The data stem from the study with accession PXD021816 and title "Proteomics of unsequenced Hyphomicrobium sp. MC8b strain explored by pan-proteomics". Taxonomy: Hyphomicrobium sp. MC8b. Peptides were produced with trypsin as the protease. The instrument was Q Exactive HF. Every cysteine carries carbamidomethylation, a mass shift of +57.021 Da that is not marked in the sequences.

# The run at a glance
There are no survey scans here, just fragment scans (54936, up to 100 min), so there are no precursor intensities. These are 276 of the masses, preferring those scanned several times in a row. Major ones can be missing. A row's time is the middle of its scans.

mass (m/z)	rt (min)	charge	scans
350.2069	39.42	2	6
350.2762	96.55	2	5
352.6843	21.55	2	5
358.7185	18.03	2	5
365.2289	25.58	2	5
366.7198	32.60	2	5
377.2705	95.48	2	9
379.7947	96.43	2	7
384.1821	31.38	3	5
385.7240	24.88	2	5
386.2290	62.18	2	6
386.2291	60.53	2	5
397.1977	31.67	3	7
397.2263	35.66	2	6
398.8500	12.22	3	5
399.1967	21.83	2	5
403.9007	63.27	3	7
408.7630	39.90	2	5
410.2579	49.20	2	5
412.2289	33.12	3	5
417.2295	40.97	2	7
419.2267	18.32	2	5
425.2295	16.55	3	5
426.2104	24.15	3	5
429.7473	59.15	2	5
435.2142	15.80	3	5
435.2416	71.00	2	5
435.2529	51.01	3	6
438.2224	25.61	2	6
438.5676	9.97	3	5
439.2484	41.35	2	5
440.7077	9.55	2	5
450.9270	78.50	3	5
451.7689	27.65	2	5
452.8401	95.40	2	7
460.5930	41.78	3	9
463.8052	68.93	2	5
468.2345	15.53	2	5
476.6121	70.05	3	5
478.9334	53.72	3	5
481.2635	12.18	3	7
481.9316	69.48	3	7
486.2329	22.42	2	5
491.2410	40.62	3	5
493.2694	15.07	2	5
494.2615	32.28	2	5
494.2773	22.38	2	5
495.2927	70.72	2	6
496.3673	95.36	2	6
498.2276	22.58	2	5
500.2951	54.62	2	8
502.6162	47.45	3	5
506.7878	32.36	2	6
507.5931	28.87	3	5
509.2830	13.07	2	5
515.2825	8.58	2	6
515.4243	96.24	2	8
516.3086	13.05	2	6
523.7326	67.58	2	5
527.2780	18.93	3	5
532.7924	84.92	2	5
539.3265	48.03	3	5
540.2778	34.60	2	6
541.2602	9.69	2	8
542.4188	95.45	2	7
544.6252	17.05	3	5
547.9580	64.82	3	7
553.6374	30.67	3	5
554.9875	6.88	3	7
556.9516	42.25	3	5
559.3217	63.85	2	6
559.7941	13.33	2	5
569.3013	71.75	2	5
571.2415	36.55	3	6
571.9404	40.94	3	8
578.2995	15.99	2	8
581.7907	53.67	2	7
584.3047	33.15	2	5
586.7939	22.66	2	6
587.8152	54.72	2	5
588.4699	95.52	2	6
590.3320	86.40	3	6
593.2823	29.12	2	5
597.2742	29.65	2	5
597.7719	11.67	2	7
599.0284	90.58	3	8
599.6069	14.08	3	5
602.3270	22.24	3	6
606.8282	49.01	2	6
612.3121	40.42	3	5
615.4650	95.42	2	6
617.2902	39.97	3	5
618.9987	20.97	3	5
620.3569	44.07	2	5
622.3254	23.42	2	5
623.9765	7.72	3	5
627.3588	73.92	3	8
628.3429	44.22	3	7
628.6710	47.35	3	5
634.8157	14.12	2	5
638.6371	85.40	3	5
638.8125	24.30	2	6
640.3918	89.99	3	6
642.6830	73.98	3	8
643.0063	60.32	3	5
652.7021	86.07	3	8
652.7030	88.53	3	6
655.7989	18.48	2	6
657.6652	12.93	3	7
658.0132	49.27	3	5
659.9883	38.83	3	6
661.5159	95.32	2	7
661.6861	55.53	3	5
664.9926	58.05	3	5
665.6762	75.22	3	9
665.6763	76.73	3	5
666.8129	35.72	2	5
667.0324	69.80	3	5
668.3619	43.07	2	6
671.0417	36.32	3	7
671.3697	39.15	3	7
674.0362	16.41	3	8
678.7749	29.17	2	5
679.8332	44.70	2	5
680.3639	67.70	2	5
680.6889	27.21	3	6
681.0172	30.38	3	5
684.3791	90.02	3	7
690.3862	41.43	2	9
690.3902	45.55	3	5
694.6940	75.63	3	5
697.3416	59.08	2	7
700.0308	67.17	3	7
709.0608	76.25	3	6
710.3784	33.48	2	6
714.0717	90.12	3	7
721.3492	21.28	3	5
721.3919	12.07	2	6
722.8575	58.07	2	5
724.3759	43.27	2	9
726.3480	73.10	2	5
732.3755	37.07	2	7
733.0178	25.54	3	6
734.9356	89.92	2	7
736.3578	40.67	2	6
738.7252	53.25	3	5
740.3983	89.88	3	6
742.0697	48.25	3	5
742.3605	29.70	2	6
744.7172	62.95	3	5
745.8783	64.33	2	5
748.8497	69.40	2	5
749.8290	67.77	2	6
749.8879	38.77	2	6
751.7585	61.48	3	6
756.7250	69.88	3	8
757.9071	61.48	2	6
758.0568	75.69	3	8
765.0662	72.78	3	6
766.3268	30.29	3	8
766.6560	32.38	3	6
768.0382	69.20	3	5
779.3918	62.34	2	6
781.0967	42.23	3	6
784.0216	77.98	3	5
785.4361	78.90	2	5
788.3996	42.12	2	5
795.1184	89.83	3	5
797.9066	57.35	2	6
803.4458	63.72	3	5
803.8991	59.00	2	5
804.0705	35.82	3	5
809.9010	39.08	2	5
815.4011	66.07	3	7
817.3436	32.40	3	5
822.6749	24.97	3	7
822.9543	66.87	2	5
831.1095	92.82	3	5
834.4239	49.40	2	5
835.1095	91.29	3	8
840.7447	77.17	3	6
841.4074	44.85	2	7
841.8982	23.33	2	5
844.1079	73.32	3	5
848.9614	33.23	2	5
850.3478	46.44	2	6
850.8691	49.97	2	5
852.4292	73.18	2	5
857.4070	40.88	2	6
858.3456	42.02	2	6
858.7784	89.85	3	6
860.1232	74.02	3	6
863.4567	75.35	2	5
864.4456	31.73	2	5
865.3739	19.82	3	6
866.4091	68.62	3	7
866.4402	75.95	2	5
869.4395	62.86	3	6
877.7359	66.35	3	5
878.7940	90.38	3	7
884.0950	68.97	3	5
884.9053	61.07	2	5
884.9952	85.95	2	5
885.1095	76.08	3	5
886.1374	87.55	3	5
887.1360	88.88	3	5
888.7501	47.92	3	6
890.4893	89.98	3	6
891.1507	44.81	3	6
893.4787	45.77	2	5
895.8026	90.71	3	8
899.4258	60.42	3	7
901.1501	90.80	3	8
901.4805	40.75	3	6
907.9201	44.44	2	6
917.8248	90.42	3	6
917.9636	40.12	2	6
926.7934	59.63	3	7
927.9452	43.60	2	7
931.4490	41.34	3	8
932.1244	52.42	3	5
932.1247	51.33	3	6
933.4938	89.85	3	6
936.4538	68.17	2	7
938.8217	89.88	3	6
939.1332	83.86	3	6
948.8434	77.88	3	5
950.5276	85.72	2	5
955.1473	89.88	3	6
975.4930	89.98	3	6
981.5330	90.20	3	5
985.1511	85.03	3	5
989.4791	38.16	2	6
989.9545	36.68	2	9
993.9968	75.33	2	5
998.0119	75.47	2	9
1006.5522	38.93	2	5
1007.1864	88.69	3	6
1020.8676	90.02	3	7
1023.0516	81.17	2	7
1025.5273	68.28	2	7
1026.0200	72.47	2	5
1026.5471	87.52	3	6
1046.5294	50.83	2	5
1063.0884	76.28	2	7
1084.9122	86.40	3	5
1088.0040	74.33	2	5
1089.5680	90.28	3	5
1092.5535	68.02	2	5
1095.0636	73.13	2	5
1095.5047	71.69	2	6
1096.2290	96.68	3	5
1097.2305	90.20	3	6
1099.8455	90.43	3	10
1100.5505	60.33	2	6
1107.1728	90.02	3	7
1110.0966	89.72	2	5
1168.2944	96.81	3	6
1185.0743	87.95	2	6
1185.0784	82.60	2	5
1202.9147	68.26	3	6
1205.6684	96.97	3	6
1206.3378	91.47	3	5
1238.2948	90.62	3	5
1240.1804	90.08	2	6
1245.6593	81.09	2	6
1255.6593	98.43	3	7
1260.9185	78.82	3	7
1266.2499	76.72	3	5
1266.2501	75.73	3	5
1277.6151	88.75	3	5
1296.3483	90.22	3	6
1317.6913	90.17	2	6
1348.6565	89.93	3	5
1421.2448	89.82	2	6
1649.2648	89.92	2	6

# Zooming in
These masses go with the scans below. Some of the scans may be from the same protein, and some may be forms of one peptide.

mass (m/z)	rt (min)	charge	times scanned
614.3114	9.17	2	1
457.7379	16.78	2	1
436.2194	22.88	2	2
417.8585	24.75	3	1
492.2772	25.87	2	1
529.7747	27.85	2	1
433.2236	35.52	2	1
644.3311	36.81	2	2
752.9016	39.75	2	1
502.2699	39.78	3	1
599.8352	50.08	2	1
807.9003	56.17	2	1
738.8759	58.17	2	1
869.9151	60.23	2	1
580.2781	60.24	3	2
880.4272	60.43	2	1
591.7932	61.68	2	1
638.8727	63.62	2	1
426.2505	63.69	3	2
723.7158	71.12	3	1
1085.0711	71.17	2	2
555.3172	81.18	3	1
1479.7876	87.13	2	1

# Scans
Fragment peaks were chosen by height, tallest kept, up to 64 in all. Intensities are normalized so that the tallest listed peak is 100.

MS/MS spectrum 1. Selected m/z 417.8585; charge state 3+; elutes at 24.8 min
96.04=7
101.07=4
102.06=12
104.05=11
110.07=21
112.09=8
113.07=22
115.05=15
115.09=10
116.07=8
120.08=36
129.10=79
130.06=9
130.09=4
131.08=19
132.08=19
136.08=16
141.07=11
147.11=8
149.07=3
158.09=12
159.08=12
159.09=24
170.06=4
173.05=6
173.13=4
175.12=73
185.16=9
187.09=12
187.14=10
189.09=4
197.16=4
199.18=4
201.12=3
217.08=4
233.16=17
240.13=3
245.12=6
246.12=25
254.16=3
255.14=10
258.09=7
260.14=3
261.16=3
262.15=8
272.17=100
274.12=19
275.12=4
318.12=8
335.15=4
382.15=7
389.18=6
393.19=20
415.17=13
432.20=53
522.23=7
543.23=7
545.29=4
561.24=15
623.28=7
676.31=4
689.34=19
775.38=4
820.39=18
Marked peaks: y1 +R = 175.12; y2 +C = 335.15; y3 +P = 432.20; y4 +E = 561.24; y5 +K = 689.34; y6 +M = 820.39; b2 +GT = 159.08; y1-17 = 158.09; y2-17 = 318.12; y3-17 = 415.17; y4-18 = 543.23; b2-18 = 141.07; a2 = 131.08; internal MKE = 389.18; imm E = 102.06; imm M = 104.05; imm R-17 = 112.09; imm W = 159.09
Top hit: GTSWMKEPCR
Confidence: 0.99
Lower-ranked matches: none

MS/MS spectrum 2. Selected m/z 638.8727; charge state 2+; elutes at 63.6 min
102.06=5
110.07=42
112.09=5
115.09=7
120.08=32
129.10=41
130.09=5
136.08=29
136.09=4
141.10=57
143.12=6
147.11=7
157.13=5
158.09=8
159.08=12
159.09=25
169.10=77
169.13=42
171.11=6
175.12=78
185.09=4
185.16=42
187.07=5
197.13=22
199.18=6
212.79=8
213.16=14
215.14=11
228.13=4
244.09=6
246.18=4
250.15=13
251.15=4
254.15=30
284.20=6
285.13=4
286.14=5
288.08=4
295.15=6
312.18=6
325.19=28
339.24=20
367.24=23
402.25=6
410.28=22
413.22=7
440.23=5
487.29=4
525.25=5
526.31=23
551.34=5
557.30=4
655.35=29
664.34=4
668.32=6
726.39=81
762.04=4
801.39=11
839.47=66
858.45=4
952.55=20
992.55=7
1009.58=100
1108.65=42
Marked peaks: y1 +R = 175.12; y2 +H = 312.18; y4 +LT = 526.31; y5 +E = 655.35; y6 +A = 726.39; y7 +L = 839.47; y8 +L = 952.55; y9 +G = 1009.58; y10 +V = 1108.65; b2 +AP = 169.10; b4 +VG = 325.19; y1-17 = 158.09; y9-17 = 992.55; b3-18 = 250.15; a2 = 141.10; internal GL-28 = 143.12; internal PV-28 = 169.13; internal GL = 171.11; internal PV = 197.13; internal LT = 215.14; internal PVG = 254.15; internal GLL = 284.20; internal PVGL = 367.24; imm E = 102.06; imm H = 110.07; imm R-17 = 112.09
Top hit: APVGLLAELTHR
Confidence: 0.99
Lower-ranked matches: none

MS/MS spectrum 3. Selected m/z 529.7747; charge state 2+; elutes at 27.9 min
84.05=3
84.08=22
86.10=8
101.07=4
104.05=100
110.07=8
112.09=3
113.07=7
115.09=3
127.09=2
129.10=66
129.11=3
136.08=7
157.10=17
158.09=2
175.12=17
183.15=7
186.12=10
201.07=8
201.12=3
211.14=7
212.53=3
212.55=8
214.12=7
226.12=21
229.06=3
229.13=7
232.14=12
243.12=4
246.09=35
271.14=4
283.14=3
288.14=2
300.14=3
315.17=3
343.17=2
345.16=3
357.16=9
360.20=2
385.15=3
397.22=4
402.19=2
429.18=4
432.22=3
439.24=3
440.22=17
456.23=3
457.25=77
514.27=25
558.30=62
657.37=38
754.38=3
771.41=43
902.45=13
Marked peaks: y1 +R = 175.12; y2 +G = 232.14; y3 +Q = 360.20; y4 +P = 457.25; y5 +T = 558.30; y6 +V = 657.37; y7 +N = 771.41; y8 +M = 902.45; b2 +GV = 157.10; b3 +M = 288.14; b4 +N = 402.19; y1-17 = 158.09; y3-17 = 343.17; y4-18 = 439.24; y4-17 = 440.22; y5-17^2 = 271.14; y7-17 = 754.38; b4-17 = 385.15; a2 = 129.10; internal NV-28 = 186.12; internal VT = 201.12; internal NV = 214.12; internal PQ = 226.12; internal MN = 246.09; internal NVT = 315.17; internal VMN = 345.16; imm Q-17 = 84.05; imm Q = 101.07; imm M = 104.05; imm R-17 = 112.09; imm R = 129.11
Top hit: GVMNVTPQGR
Confidence: 0.99
Lower-ranked matches: none

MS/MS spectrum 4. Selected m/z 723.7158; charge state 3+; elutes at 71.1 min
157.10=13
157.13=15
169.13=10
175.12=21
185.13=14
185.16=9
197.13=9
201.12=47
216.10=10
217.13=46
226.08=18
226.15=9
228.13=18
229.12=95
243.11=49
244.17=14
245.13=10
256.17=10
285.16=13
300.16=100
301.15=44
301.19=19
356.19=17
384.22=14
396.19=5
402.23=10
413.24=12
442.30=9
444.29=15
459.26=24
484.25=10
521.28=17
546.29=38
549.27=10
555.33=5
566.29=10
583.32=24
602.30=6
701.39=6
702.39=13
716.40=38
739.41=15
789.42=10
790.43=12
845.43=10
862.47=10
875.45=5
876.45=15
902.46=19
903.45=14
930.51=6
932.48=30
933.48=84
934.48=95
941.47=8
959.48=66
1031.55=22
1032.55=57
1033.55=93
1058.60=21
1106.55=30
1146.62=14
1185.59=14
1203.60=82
Marked peaks: y2 +PK = 244.17; y3 +G = 301.19; y4 +T = 402.23; y5 +G = 459.26; y6 +S = 546.29; y8 +GL = 716.40; y9 +E = 845.43; y10 +G = 902.46; y11 +G = 959.48; y12 +F = 1106.55; y13 +P = 1203.60; y13^2 = 602.30; b2 +NQ = 243.11; b3 +I = 356.19; b5 +GA = 484.25; b6 +V = 583.32; b8 +VG = 739.41; y2-18 = 226.15; y4-18 = 384.22; y11-18 = 941.47; y13-18 = 1185.59; b2-17 = 226.08; b4-17 = 396.19; b6-17 = 566.29; a6 = 555.33; internal GTG = 216.10; internal GAV = 228.13; internal VVG = 256.17; internal GVQ = 285.16
Top hit: NQIGAVVGVQPFGGEGLSGTGPK
Confidence: 0.99
Lower-ranked matches: none
Likely also present: DIAIVGSSGAELGVR/2 at m/z 722.39, with y1 = 175.12; b2 = 229.12; b3 = 300.16; b4 = 413.24; y4 = 444.29; y7 = 701.39; y9 = 875.45; y10 = 932.48; y11 = 1031.55

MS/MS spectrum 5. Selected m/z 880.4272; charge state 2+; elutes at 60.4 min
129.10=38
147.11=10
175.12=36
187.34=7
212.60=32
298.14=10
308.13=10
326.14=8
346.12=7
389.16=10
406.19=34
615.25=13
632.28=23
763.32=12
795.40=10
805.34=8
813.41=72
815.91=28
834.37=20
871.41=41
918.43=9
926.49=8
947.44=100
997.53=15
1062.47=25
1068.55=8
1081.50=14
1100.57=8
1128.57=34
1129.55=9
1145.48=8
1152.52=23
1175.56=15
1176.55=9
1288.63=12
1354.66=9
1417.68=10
Marked peaks: y1 +R = 175.12; y3 +AC = 406.19; y5 +PE = 632.28; y6 +M = 763.32; y8 +LA = 947.44; y9 +D = 1062.47; y10 +I = 1175.56; y11 +I = 1288.63; y12 +E = 1417.68; y14^2 +GR = 815.91; b7 = 813.41; b8 +L = 926.49; b9 +A = 997.53; b10 +M = 1128.57; b12 +PE = 1354.66; y3-17 = 389.16; y5-17 = 615.25; b3-17 = 326.14; b7-18 = 795.40; a10 = 1100.57; parent-18^2 = 871.41; internal PEA = 298.14
Top hit: EGREIIDLAMPEACR
Confidence: 0.99
Lower-ranked matches: none

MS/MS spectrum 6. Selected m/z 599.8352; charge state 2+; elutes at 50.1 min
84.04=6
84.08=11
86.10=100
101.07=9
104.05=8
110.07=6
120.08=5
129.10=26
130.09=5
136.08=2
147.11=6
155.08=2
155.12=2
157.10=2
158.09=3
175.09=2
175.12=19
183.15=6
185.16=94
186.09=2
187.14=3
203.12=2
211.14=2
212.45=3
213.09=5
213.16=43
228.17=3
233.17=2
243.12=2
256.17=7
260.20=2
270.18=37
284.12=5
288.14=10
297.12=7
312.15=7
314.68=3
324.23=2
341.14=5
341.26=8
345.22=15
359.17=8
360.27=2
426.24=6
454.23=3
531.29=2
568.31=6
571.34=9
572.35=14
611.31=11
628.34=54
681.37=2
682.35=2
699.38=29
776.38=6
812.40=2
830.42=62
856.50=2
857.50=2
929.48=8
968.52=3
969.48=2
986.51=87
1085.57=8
Marked peaks: y1 +R = 175.12; y3 +GI = 345.22; y5 +GE = 531.29; y6 +P = 628.34; y6^2 = 314.68; y7 +A = 699.38; y8 +M = 830.42; y9 +V = 929.48; y10 +G = 986.51; y11 +V = 1085.57; b2 +IV = 213.16; b3 +G = 270.18; y1-17 = 158.09; y6-17 = 611.31; y7-18 = 681.37; y7-17 = 682.35; y8-18 = 812.40; y10-17 = 969.48; a2 = 185.16; internal VG-28 = 129.10; internal PG = 155.08; internal VG = 157.10; internal VGV = 256.17; internal PGE = 284.12; internal GVM = 288.14; internal PGEG = 341.14; internal GVMA = 359.17; internal PGEGI = 454.23; imm E-18 = 84.04; imm L/I = 86.10; imm M = 104.05
Top hit: IVGVMAPGEGIR
Confidence: 0.99
Lower-ranked matches: none

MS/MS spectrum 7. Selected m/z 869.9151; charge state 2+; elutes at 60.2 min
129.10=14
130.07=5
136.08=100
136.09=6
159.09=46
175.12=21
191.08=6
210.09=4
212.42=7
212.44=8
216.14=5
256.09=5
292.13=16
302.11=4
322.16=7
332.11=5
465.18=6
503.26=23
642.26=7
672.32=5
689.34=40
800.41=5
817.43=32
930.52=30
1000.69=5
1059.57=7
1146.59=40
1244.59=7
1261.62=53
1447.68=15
Marked peaks: y1 +R = 175.12; y4 +AQE = 503.26; y5 +W = 689.34; y6 +K = 817.43; y7 +I = 930.52; y8 +E = 1059.57; y9 +S = 1146.59; y10 +D = 1261.62; y11 +W = 1447.68; b3 +GAY = 292.13; y5-17 = 672.32; y6-17 = 800.41; y10-17 = 1244.59; internal WD = 302.11; internal DSE = 332.11; internal YWD = 465.18; imm Y = 136.08; imm W = 159.09
Top hit: GAYWDSEIKWAQER
Confidence: 0.99
Lower-ranked matches: none

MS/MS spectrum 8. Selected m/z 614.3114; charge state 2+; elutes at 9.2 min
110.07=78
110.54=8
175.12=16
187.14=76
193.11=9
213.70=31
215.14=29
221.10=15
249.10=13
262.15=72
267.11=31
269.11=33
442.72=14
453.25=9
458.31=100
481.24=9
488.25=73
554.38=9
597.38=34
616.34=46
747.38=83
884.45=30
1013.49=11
Marked peaks: y1 +R = 175.12; y2 +S = 262.15; y4 +PE = 488.25; y5 +K = 616.34; y6 +M = 747.38; y7 +H = 884.45; y7^2 = 442.72; y8 +E = 1013.49; b2 +TL = 215.14; b4 +EH = 481.24; a2 = 187.14; internal EH-18 = 249.10; internal EH = 267.11; internal HM = 269.11; imm H = 110.07
Top hit: TLEHMKPESR
Confidence: 0.99
Lower-ranked matches: none

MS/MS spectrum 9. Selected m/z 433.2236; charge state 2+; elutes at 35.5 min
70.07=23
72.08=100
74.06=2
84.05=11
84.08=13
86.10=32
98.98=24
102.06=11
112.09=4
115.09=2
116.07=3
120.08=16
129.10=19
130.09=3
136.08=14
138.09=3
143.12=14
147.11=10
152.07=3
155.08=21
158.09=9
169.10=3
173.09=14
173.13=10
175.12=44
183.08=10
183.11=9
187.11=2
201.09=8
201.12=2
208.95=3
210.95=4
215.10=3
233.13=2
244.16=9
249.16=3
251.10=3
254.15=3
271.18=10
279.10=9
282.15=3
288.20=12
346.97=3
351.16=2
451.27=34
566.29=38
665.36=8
Marked peaks: y1 +R = 175.12; y2 +L = 288.20; y3 +Y = 451.27; y4 +D = 566.29; y5 +V = 665.36; b2 +EA = 201.09; y1-17 = 158.09; y2-17 = 271.18; b2-18 = 183.08; b3-18 = 282.15; a1 = 102.06; a2 = 173.09; internal VD-28 = 187.11; internal VD = 215.10; internal DY-28 = 251.10; internal DY = 279.10; imm V = 72.08; imm E-18 = 84.05; imm L/I = 86.10; imm R-17 = 112.09; imm Y = 136.08
Top hit: EAVDYLR
Confidence: 0.99
Lower-ranked matches: none

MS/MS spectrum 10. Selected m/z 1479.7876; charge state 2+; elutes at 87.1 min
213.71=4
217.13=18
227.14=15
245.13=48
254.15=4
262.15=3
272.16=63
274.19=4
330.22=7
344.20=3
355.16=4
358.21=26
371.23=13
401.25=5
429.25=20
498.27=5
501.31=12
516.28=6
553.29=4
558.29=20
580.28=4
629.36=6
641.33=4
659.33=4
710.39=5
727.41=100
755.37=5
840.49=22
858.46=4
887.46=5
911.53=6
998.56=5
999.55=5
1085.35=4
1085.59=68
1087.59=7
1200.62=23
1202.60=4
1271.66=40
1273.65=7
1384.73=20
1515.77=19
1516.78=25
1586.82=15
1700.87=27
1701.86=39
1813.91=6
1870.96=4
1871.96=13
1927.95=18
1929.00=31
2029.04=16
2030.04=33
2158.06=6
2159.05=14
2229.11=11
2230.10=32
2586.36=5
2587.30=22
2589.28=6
Marked peaks: y2 +VR = 274.19; y4 +QV = 501.31; y6 +PE = 727.41; y7 +L = 840.49; y8 +A = 911.53; y9 +S = 998.56; y10 +S = 1085.59; y11 +D = 1200.62; y12 +A = 1271.66; y13 +I = 1384.73; y14 +M = 1515.77; y15 +A = 1586.82; y16 +N = 1700.87; y18 +GI = 1870.96; y19 +G = 1927.95; y20 +T = 2029.04; y21 +E = 2158.06; y22 +A = 2229.11; b19 = 1871.96; y6-17 = 710.39; internal IP(+15.99) = 227.14; internal SAL-18 = 254.15; internal SAL = 272.16; internal PEQ = 355.16; y9 13C = 999.55; y14 13C = 1516.78; y20 13C = 2030.04; y22 13C = 2230.10
Top hit: GAIIP(+15.99)FIAETGGINAMIADSSALPEQVVR picked at isotope +2
Confidence: 0.99
Lower-ranked matches: none

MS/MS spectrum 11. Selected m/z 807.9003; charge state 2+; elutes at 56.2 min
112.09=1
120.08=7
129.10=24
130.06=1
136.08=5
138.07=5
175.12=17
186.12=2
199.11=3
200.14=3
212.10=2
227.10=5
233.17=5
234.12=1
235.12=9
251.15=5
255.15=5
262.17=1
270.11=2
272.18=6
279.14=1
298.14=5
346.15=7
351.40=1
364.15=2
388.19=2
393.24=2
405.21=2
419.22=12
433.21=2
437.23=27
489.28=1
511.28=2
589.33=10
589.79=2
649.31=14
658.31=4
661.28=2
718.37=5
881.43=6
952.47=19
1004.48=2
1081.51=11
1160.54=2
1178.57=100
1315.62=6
Marked peaks: y1 +R = 175.12; y3 +TE = 405.21; y6 +E(+14.02)AV = 718.37; y7 +Y = 881.43; y8 +A = 952.47; y9 +E = 1081.51; y10 +P = 1178.57; y10^2 = 589.79; y11 +H = 1315.62; y11^2 = 658.31; b3 +WLH = 437.23; y3-17 = 388.19; y11-18^2 = 649.31; b3-18 = 419.22; a2 = 272.18; internal PE-28 = 199.11; internal PE = 227.10; internal HP = 235.12; internal LH = 251.15; internal PEA = 298.14; internal EAY = 364.15; imm R-17 = 112.09; imm Y = 136.08
Top hit: WLHPEAYE(+14.02)AVTER
Confidence: 0.30
Lower-ranked matches: WLHPEAYEAVTE(+14.02)R (confidence 0.20)
The site of the modification is ambiguous.

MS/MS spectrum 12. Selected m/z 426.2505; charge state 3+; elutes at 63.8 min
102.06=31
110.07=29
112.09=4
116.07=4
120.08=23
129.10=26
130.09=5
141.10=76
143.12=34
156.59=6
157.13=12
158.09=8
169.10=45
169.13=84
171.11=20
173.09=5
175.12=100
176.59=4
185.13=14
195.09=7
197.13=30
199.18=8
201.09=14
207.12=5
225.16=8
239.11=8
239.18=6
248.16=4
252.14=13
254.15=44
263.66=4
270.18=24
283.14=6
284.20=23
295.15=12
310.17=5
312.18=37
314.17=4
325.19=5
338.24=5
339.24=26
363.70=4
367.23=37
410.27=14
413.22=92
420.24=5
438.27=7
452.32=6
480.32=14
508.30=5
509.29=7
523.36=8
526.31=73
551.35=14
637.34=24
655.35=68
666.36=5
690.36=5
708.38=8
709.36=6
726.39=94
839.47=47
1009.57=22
Same neutral mass as scan 2, in a different charge state and at about the same time. Shared peaks include that scan's b4, y1, y2, y4, y5, y6, y7 and y9.
Marked peaks: y1 +R = 175.12; y2 +H = 312.18; y2^2 = 156.59; y3 +T = 413.22; y3^2 = 207.12; y4 +L = 526.31; y4^2 = 263.66; y5 +E = 655.35; y6 +A = 726.39; y6^2 = 363.70; y7 +L = 839.47; y7^2 = 420.24; y9 +GL = 1009.57; b2 +AP = 169.10; b4 +VG = 325.19; b5 +L = 438.27; b6 +L = 551.35; y1-17 = 158.09; y2-17 = 295.15; y4-18 = 508.30; y5-18 = 637.34; y6-18 = 708.38; y6-17 = 709.36; a2 = 141.10; a5 = 410.27; a6 = 523.36; internal GL-28 = 143.12; internal LA-28 = 157.13; internal PV-28 = 169.13; internal GL = 171.11; internal AE-28 = 173.09; internal LA = 185.13; internal PV = 197.13; internal AE = 201.09; internal TH = 239.11; internal PVG = 254.15; internal VGL = 270.18; internal GLL = 284.20; internal PVGL = 367.23; internal PVGLL = 480.32; imm E = 102.06; imm H = 110.07; imm R-17 = 112.09
Top hit: APVGLLAELTHR
Confidence: 0.99
Lower-ranked matches: none

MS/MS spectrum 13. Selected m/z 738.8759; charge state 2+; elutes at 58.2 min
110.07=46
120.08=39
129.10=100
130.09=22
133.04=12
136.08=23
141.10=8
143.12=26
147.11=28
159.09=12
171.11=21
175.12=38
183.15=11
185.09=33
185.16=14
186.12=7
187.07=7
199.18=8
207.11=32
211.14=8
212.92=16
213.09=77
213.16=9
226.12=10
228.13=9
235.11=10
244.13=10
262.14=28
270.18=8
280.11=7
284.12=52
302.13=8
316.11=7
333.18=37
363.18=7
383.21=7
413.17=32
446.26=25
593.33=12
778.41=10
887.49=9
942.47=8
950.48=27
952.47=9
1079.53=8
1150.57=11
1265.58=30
Marked peaks: y1 +K = 147.11; y2 +D = 262.14; y3 +A = 333.18; y4 +I = 446.26; y5 +F = 593.33; y7 +NA = 778.41; y9 +TA = 950.48; y10 +E = 1079.53; y11 +A = 1150.57; y12 +D = 1265.58; b2 +IP = 211.14; y1-18 = 129.10; y1-17 = 130.09; y2-18 = 244.13; a2 = 183.15; internal PDA = 284.12; internal AET = 302.13; internal DAE = 316.11; internal PDAE = 413.17; imm F = 120.08
Top hit: IPDAETANAFIADK picked at isotope +1
Confidence: 0.99
Lower-ranked matches: none

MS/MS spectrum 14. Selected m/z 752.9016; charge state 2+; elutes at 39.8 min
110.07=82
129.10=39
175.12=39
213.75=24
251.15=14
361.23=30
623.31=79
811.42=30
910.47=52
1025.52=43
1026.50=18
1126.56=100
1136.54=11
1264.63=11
Marked peaks: y1 +R = 175.12; y7 = 811.42; y8 +V = 910.47; y9 +D = 1025.52; y10 +T = 1126.56; y11-18^2 = 623.31; b3-18 = 361.23; internal LH = 251.15; imm H = 110.07
Top hit: KLHTDVSYLAAMR
Confidence: 0.90
Lower-ranked matches: none

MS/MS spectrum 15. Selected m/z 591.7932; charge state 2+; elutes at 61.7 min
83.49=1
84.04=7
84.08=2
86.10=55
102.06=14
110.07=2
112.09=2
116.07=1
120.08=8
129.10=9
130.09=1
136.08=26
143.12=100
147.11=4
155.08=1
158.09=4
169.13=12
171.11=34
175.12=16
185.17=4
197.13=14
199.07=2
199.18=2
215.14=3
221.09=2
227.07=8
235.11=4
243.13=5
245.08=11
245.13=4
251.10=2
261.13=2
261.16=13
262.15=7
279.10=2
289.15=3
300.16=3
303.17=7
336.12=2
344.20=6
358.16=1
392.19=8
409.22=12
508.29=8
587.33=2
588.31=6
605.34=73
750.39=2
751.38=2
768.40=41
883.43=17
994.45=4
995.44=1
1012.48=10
Marked peaks: y1 +R = 175.12; y2 +S = 262.15; y3 +F = 409.22; y4 +V = 508.29; y5 +P = 605.34; y5^2 = 303.17; y6 +Y = 768.40; y7 +D = 883.43; y8 +E = 1012.48; b2 +GL = 171.11; b3 +E = 300.16; y1-17 = 158.09; y2-17 = 245.13; y3-17 = 392.19; y5-18 = 587.33; y5-17 = 588.31; y6-18 = 750.39; y6-17 = 751.38; y8-18 = 994.45; y8-17 = 995.44; a2 = 143.12; internal PV-28 = 169.13; internal PV = 197.13; internal LE-28 = 215.14; internal ED-18 = 227.07; internal FS = 235.11; internal LE = 243.13; internal ED = 245.08; internal DY-28 = 251.10; internal DY = 279.10; internal PVF = 344.20; imm E-18 = 84.04; imm L/I = 86.10; imm E = 102.06; imm R-17 = 112.09; imm F = 120.08; imm Y = 136.08
Top hit: GLEDYPVFSR
Confidence: 0.99
Lower-ranked matches: none

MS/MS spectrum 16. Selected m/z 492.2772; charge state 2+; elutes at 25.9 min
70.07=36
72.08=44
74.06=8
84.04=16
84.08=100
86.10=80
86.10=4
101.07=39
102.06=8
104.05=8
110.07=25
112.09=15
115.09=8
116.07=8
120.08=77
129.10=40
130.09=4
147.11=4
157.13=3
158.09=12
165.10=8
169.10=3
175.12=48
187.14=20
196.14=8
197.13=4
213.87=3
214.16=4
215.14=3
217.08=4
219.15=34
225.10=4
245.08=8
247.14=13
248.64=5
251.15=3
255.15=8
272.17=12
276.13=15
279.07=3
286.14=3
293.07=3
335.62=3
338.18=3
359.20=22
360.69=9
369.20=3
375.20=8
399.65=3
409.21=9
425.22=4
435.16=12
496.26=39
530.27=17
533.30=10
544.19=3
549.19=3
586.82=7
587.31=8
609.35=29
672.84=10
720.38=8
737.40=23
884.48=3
Marked peaks: y1 +R = 175.12; y2 +P = 272.17; y3 +S = 359.20; y4 +H = 496.26; y4^2 = 248.64; y5 +I = 609.35; y6 +Q = 737.40; y6^2 = 369.20; y7 +F = 884.48; b2 +VF = 247.14; b3 +Q = 375.20; y1-17 = 158.09; y2-17 = 255.15; y6-17 = 720.38; y6-17^2 = 360.69; a2 = 219.15; internal HS = 225.10; internal IH = 251.15; internal FQ = 276.13; internal IHS = 338.18; imm P = 70.07; imm V = 72.08; imm Q-17 = 84.04; imm L/I = 86.10; imm Q = 101.07; imm H = 110.07; imm R-17 = 112.09; imm F = 120.08
Top hit: VFQIHSPR
Confidence: 0.99
Lower-ranked matches: none

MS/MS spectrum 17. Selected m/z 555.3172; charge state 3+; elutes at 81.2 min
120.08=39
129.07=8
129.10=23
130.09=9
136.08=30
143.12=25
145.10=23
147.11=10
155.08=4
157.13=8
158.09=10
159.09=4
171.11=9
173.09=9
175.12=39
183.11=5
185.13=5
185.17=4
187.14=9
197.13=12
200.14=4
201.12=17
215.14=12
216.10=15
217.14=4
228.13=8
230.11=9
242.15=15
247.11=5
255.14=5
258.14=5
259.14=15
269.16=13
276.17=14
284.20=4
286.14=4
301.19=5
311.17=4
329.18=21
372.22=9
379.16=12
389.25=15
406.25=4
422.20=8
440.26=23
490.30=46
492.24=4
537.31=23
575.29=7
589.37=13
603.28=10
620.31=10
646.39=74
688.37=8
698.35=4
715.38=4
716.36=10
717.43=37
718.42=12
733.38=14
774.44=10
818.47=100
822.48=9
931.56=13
Marked peaks: y1 +R = 175.12; y2 +T = 276.17; y3 +L = 389.25; y4 +T = 490.30; y5 +V = 589.37; y6 +G = 646.39; y7 +A = 717.43; y8 +T = 818.47; y9 +I = 931.56; b2 +AG = 129.07; b3 +L = 242.15; b6 +YTN = 620.31; y1-17 = 158.09; y2-17 = 259.14; y3-17 = 372.22; b6-17 = 603.28; b7-18 = 715.38; b7-17 = 716.36; internal GL-28 = 143.12; internal TA-28 = 145.10; internal TA-18 = 155.08; internal GL = 171.11; internal TA = 173.09; internal VT-18 = 183.11; internal IT-28 = 187.14; internal IT-18 = 197.13; internal NL-28 = 200.14; internal VT = 201.12; internal IT = 215.14; internal TN = 216.10; internal NL = 228.13; internal TAG = 230.11; internal GVT = 258.14; internal TNL-18 = 311.17; internal TNL = 329.18; internal YTN = 379.16; internal LYTN = 492.24; imm Y = 136.08
Top hit: AGLYTNLITAGVTLTR
Confidence: 0.99
Lower-ranked matches: none

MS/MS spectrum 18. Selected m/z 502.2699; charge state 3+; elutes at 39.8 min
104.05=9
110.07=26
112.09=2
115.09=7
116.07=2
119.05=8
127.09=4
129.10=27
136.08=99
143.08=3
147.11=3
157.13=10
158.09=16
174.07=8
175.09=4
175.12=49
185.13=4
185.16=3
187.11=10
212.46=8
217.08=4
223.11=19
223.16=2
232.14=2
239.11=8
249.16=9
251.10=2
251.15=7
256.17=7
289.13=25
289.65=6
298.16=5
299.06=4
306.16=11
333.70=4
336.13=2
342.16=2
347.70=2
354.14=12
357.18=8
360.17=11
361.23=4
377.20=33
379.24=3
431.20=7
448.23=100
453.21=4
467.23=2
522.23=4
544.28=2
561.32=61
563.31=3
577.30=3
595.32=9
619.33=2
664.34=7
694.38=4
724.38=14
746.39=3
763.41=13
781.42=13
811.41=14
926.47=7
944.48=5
Marked peaks: y1 +R = 175.12; y2 +M = 306.16; y3 +A = 377.20; y4 +A = 448.23; y5 +L = 561.32; y6 +Y = 724.38; y7 +S = 811.41; b3 +KLH = 379.24; b5 +TD = 595.32; b5^2 = 298.16; b6 +V = 694.38; b6^2 = 347.70; b7 +S = 781.42; b8 +Y = 944.48; y1-17 = 158.09; y2-17 = 289.13; y3-17 = 360.17; y4-17 = 431.20; b3-18 = 361.23; b4-17^2 = 232.14; b5-18 = 577.30; b5-17^2 = 289.65; b7-18 = 763.41; b8-18 = 926.47; internal AA-28 = 115.09; internal AA = 143.08; internal LA-28 = 157.13; internal LA = 185.13; internal VS = 187.11; internal TD = 217.08; internal SY-28 = 223.11; internal LH-28 = 223.16; internal HT = 239.11; internal SY = 251.10; internal LH = 251.15; internal LAA = 256.17; internal HTD-18 = 336.13; internal HTD = 354.14; internal HTDV = 453.21; internal LHTD = 467.23; imm M = 104.05; imm H = 110.07; imm R-17 = 112.09; imm Y = 136.08
Top hit: KLHTDVSYLAAMR
Confidence: 0.99
Lower-ranked matches: none

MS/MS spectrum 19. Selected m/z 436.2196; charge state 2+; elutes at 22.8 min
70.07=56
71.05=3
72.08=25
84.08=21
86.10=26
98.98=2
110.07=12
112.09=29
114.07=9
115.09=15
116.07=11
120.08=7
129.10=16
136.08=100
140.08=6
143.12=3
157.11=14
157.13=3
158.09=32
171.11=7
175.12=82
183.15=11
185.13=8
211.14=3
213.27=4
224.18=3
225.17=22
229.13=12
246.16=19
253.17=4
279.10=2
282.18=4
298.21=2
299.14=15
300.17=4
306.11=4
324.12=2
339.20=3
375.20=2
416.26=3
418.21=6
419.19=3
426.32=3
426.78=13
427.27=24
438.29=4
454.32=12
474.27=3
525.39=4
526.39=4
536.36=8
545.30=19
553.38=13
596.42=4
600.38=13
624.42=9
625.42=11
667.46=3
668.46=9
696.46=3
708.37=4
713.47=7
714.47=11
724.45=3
Marked peaks: y1 +R = 175.12; y2 +A = 246.16; y3 +E = 375.20; y4 +V = 474.27; y5 +A = 545.30; y6 +Y = 708.37; y1-18 = 157.11; y1-17 = 158.09; y2-17 = 229.13; a2 = 299.14; imm V = 72.08; imm R-17 = 112.09; imm Y = 136.08
Top hit: YYAVEAR
Confidence: 0.99
Lower-ranked matches: none

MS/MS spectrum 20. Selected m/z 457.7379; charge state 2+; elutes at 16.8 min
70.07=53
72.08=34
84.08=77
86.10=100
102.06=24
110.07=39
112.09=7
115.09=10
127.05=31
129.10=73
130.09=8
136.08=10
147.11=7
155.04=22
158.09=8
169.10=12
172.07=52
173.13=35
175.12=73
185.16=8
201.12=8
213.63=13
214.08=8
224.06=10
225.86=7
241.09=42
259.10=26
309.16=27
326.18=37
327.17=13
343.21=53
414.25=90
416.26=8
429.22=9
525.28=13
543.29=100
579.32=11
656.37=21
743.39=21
Marked peaks: y1 +R = 175.12; y3 +PA = 343.21; y4 +A = 414.25; y5 +E = 543.29; y6 +L = 656.37; y7 +S = 743.39; y8^2 +N = 429.22; b2 +GN = 172.07; b3 +S = 259.10; y1-17 = 158.09; y3-17 = 326.18; y5-18 = 525.28; b2-17 = 155.04; b3-18 = 241.09; internal AP = 169.10; internal SL-28 = 173.13; internal SL = 201.12; imm P = 70.07; imm L/I = 86.10; imm E = 102.06; imm R-17 = 112.09
Top hit: GNSLEAPAR
Confidence: 0.99
Lower-ranked matches: none

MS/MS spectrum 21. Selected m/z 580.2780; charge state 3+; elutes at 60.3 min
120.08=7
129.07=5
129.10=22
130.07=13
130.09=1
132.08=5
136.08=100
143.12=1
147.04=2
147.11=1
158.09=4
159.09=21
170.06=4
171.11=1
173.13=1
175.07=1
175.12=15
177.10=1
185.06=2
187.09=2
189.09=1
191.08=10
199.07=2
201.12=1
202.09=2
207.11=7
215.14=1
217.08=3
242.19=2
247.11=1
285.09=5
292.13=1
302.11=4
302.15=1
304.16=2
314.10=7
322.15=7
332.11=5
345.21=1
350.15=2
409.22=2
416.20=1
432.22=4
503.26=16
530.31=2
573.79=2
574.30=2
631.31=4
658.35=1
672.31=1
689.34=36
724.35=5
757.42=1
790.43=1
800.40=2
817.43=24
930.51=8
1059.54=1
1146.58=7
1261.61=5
Same neutral mass as scan 7, at another charge and at about the same time. Recurring here: scan 7's b3, y1, y4, y5, y6, y7, y9 and y10.
Marked peaks: y1 +R = 175.12; y2 +E = 304.16; y3 +Q = 432.22; y4 +A = 503.26; y5 +W = 689.34; y6 +K = 817.43; y6^2 = 409.22; y7 +I = 930.51; y8 +E = 1059.54; y9 +S = 1146.58; y9^2 = 573.79; y10 +D = 1261.61; y10^2 = 631.31; y11^2 +W = 724.35; b2 +GA = 129.07; b3 +Y = 292.13; y1-17 = 158.09; y5-17 = 672.31; y6-17 = 800.40; internal SE-28 = 189.09; internal SE-18 = 199.07; internal SE = 217.08; internal IK = 242.19; internal WD = 302.11; internal DSE-18 = 314.10; internal DSE = 332.11; imm Y = 136.08; imm W = 159.09; y9^2 13C = 574.30
Top hit: GAYWDSEIKWAQER
Confidence: 0.99
Lower-ranked matches: none

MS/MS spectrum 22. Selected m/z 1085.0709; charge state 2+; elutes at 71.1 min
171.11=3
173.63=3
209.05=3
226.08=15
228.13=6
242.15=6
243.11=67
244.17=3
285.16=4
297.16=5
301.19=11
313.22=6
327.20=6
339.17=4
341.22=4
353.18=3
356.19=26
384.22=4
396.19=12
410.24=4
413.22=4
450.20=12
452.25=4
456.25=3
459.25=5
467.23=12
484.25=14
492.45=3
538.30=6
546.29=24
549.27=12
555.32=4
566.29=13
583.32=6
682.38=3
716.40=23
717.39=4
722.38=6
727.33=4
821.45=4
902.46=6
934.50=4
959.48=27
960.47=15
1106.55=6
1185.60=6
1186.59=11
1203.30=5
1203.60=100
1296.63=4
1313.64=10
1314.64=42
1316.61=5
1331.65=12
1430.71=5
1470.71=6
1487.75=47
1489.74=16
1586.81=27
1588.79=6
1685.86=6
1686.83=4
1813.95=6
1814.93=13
Same neutral mass as scan 4, at another charge and at about the same time. Shared peaks include scan 4's y3, y5, y6, y8, y10, y11, y12 and y13.
Marked peaks: y2 +PK = 244.17; y3 +G = 301.19; y5 +GT = 459.25; y6 +S = 546.29; y8 +GL = 716.40; y10 +GE = 902.46; y11 +G = 959.48; y12 +F = 1106.55; y13 +P = 1203.60; y14 +Q = 1331.65; y15 +V = 1430.71; y16 +G = 1487.75; y17 +V = 1586.81; y18 +V = 1685.86; y20 +GA = 1813.95; b2 +NQ = 243.11; b3 +I = 356.19; b4 +G = 413.22; b5 +A = 484.25; b6 +V = 583.32; b7 +V = 682.38; y4-18 = 384.22; y13-18 = 1185.60; y14-18 = 1313.64; y14-17 = 1314.64; y16-17 = 1470.71; b2-17 = 226.08; b3-17 = 339.17; b4-17 = 396.19; b5-17 = 467.23; b6-17 = 566.29; b8-17 = 722.38; b9-17 = 821.45; a5 = 456.25; a6 = 555.32; internal IG = 171.11; internal VQ = 228.13; internal QI = 242.15; internal GVQ = 285.16; internal GAVV = 327.20; internal IGAV = 341.22
Top hit: NQIGAVVGVQPFGGEGLSGTGPK
Confidence: 0.99
Lower-ranked matches: none

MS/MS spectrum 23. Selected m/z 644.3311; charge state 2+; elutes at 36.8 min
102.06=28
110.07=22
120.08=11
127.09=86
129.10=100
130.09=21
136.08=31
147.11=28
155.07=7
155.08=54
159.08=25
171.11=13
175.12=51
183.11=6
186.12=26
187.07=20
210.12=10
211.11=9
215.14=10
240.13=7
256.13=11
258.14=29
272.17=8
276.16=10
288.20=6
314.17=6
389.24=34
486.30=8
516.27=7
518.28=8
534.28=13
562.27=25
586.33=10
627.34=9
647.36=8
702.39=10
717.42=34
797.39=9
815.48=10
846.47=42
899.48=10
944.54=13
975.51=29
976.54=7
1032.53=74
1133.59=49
Marked peaks: y1 +R = 175.12; y2 +L = 288.20; y6 = 717.42; y7 +E = 846.47; y8 +E = 975.51; y9 +G = 1032.53; y10 +T = 1133.59; b2 +GP = 155.08; b3 +T = 256.13; a2 = 127.09; internal TG = 159.08; internal GE = 187.07; internal TL = 215.14; imm E = 102.06
Top hit: GPTGEENTLTLR
Confidence: 0.99
Lower-ranked matches: none

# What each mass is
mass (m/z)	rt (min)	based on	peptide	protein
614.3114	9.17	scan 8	TLEHMKPESR	GTP pyrophosphokinase rsh (N0BEI8)
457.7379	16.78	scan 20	GNSLEAPAR	ispE
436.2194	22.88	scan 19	YYAVEAR	a variant or close relative of Bifunctional protein PutA (A0A1I7N0Q7)
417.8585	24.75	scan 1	GTSWMKEPCR	pqqE
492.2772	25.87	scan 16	VFQIHSPR	GTP pyrophosphokinase rsh (N0BEI8)
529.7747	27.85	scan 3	GVMNVTPQGR	a variant or close relative of pqqE
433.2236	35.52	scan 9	EAVDYLR	Bifunctional protein PutA (A0A1I7N0Q7)
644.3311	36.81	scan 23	GPTGEENTLTLR	a variant or close relative of Bifunctional protein PutA (A0A1I7N0Q7)
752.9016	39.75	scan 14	KLHTDVSYLAAMR	Bifunctional protein PutA (A0A1I7N0Q7)
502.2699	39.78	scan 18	KLHTDVSYLAAMR	Bifunctional protein PutA (A0A1I7N0Q7)
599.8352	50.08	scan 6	IVGVMAPGEGIR	GTP pyrophosphokinase rsh (N0BEI8)
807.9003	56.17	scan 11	WLHPEAYE(+14.02)AVTER (only a guess)	GTP pyrophosphokinase rsh (N0BEI8), if the peptide is right
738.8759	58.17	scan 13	IPDAETANAFIADK picked at isotope +1	Bifunctional protein PutA (A0A1I7N0Q7)
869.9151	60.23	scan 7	GAYWDSEIKWAQER	Bifunctional protein PutA (A0A1I7N0Q7)
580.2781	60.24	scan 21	GAYWDSEIKWAQER	Bifunctional protein PutA (A0A1I7N0Q7)
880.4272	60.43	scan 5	EGREIIDLAMPEACR	Bifunctional protein PutA (A0A1I7N0Q7)
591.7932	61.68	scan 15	GLEDYPVFSR	a variant or close relative of Bifunctional protein PutA (A0A1I7N0Q7)
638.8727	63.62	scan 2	APVGLLAELTHR	pqqE
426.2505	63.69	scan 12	APVGLLAELTHR	pqqE
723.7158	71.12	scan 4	NQIGAVVGVQPFGGEGLSGTGPK	Bifunctional protein PutA (A0A1I7N0Q7)
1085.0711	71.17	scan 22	NQIGAVVGVQPFGGEGLSGTGPK	Bifunctional protein PutA (A0A1I7N0Q7)
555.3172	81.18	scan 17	AGLYTNLITAGVTLTR	pqqE
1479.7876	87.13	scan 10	GAIIP(+15.99)FIAETGGINAMIADSSALPEQVVR picked at isotope +2	a variant or close relative of Bifunctional protein PutA (A0A1I7N0Q7)

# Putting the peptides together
- Scans 1, 2, 3, 12 and 17: 4 peptides of PqqA peptide cyclase (pqqE, N0B324, Hyphomicrobium denitrificans) or of its close relatives.
- Scans 4, 5, 7, 9, 10, 13, 14, 15, 18, 19, 21, 22 and 23: 10 peptides of Bifunctional protein PutA (SAMN04488557_0955, A0A1I7N0Q7, Hyphomicrobium facile) or of its close relatives.
- Scans 6, 8 and 16: 3 peptides of GTP pyrophosphokinase rsh (HYPDE_34168, N0BEI8, Hyphomicrobium denitrificans). These scans cover residues 155-164 and 628-647 of its 748 residues. Scan 11 may belong here too.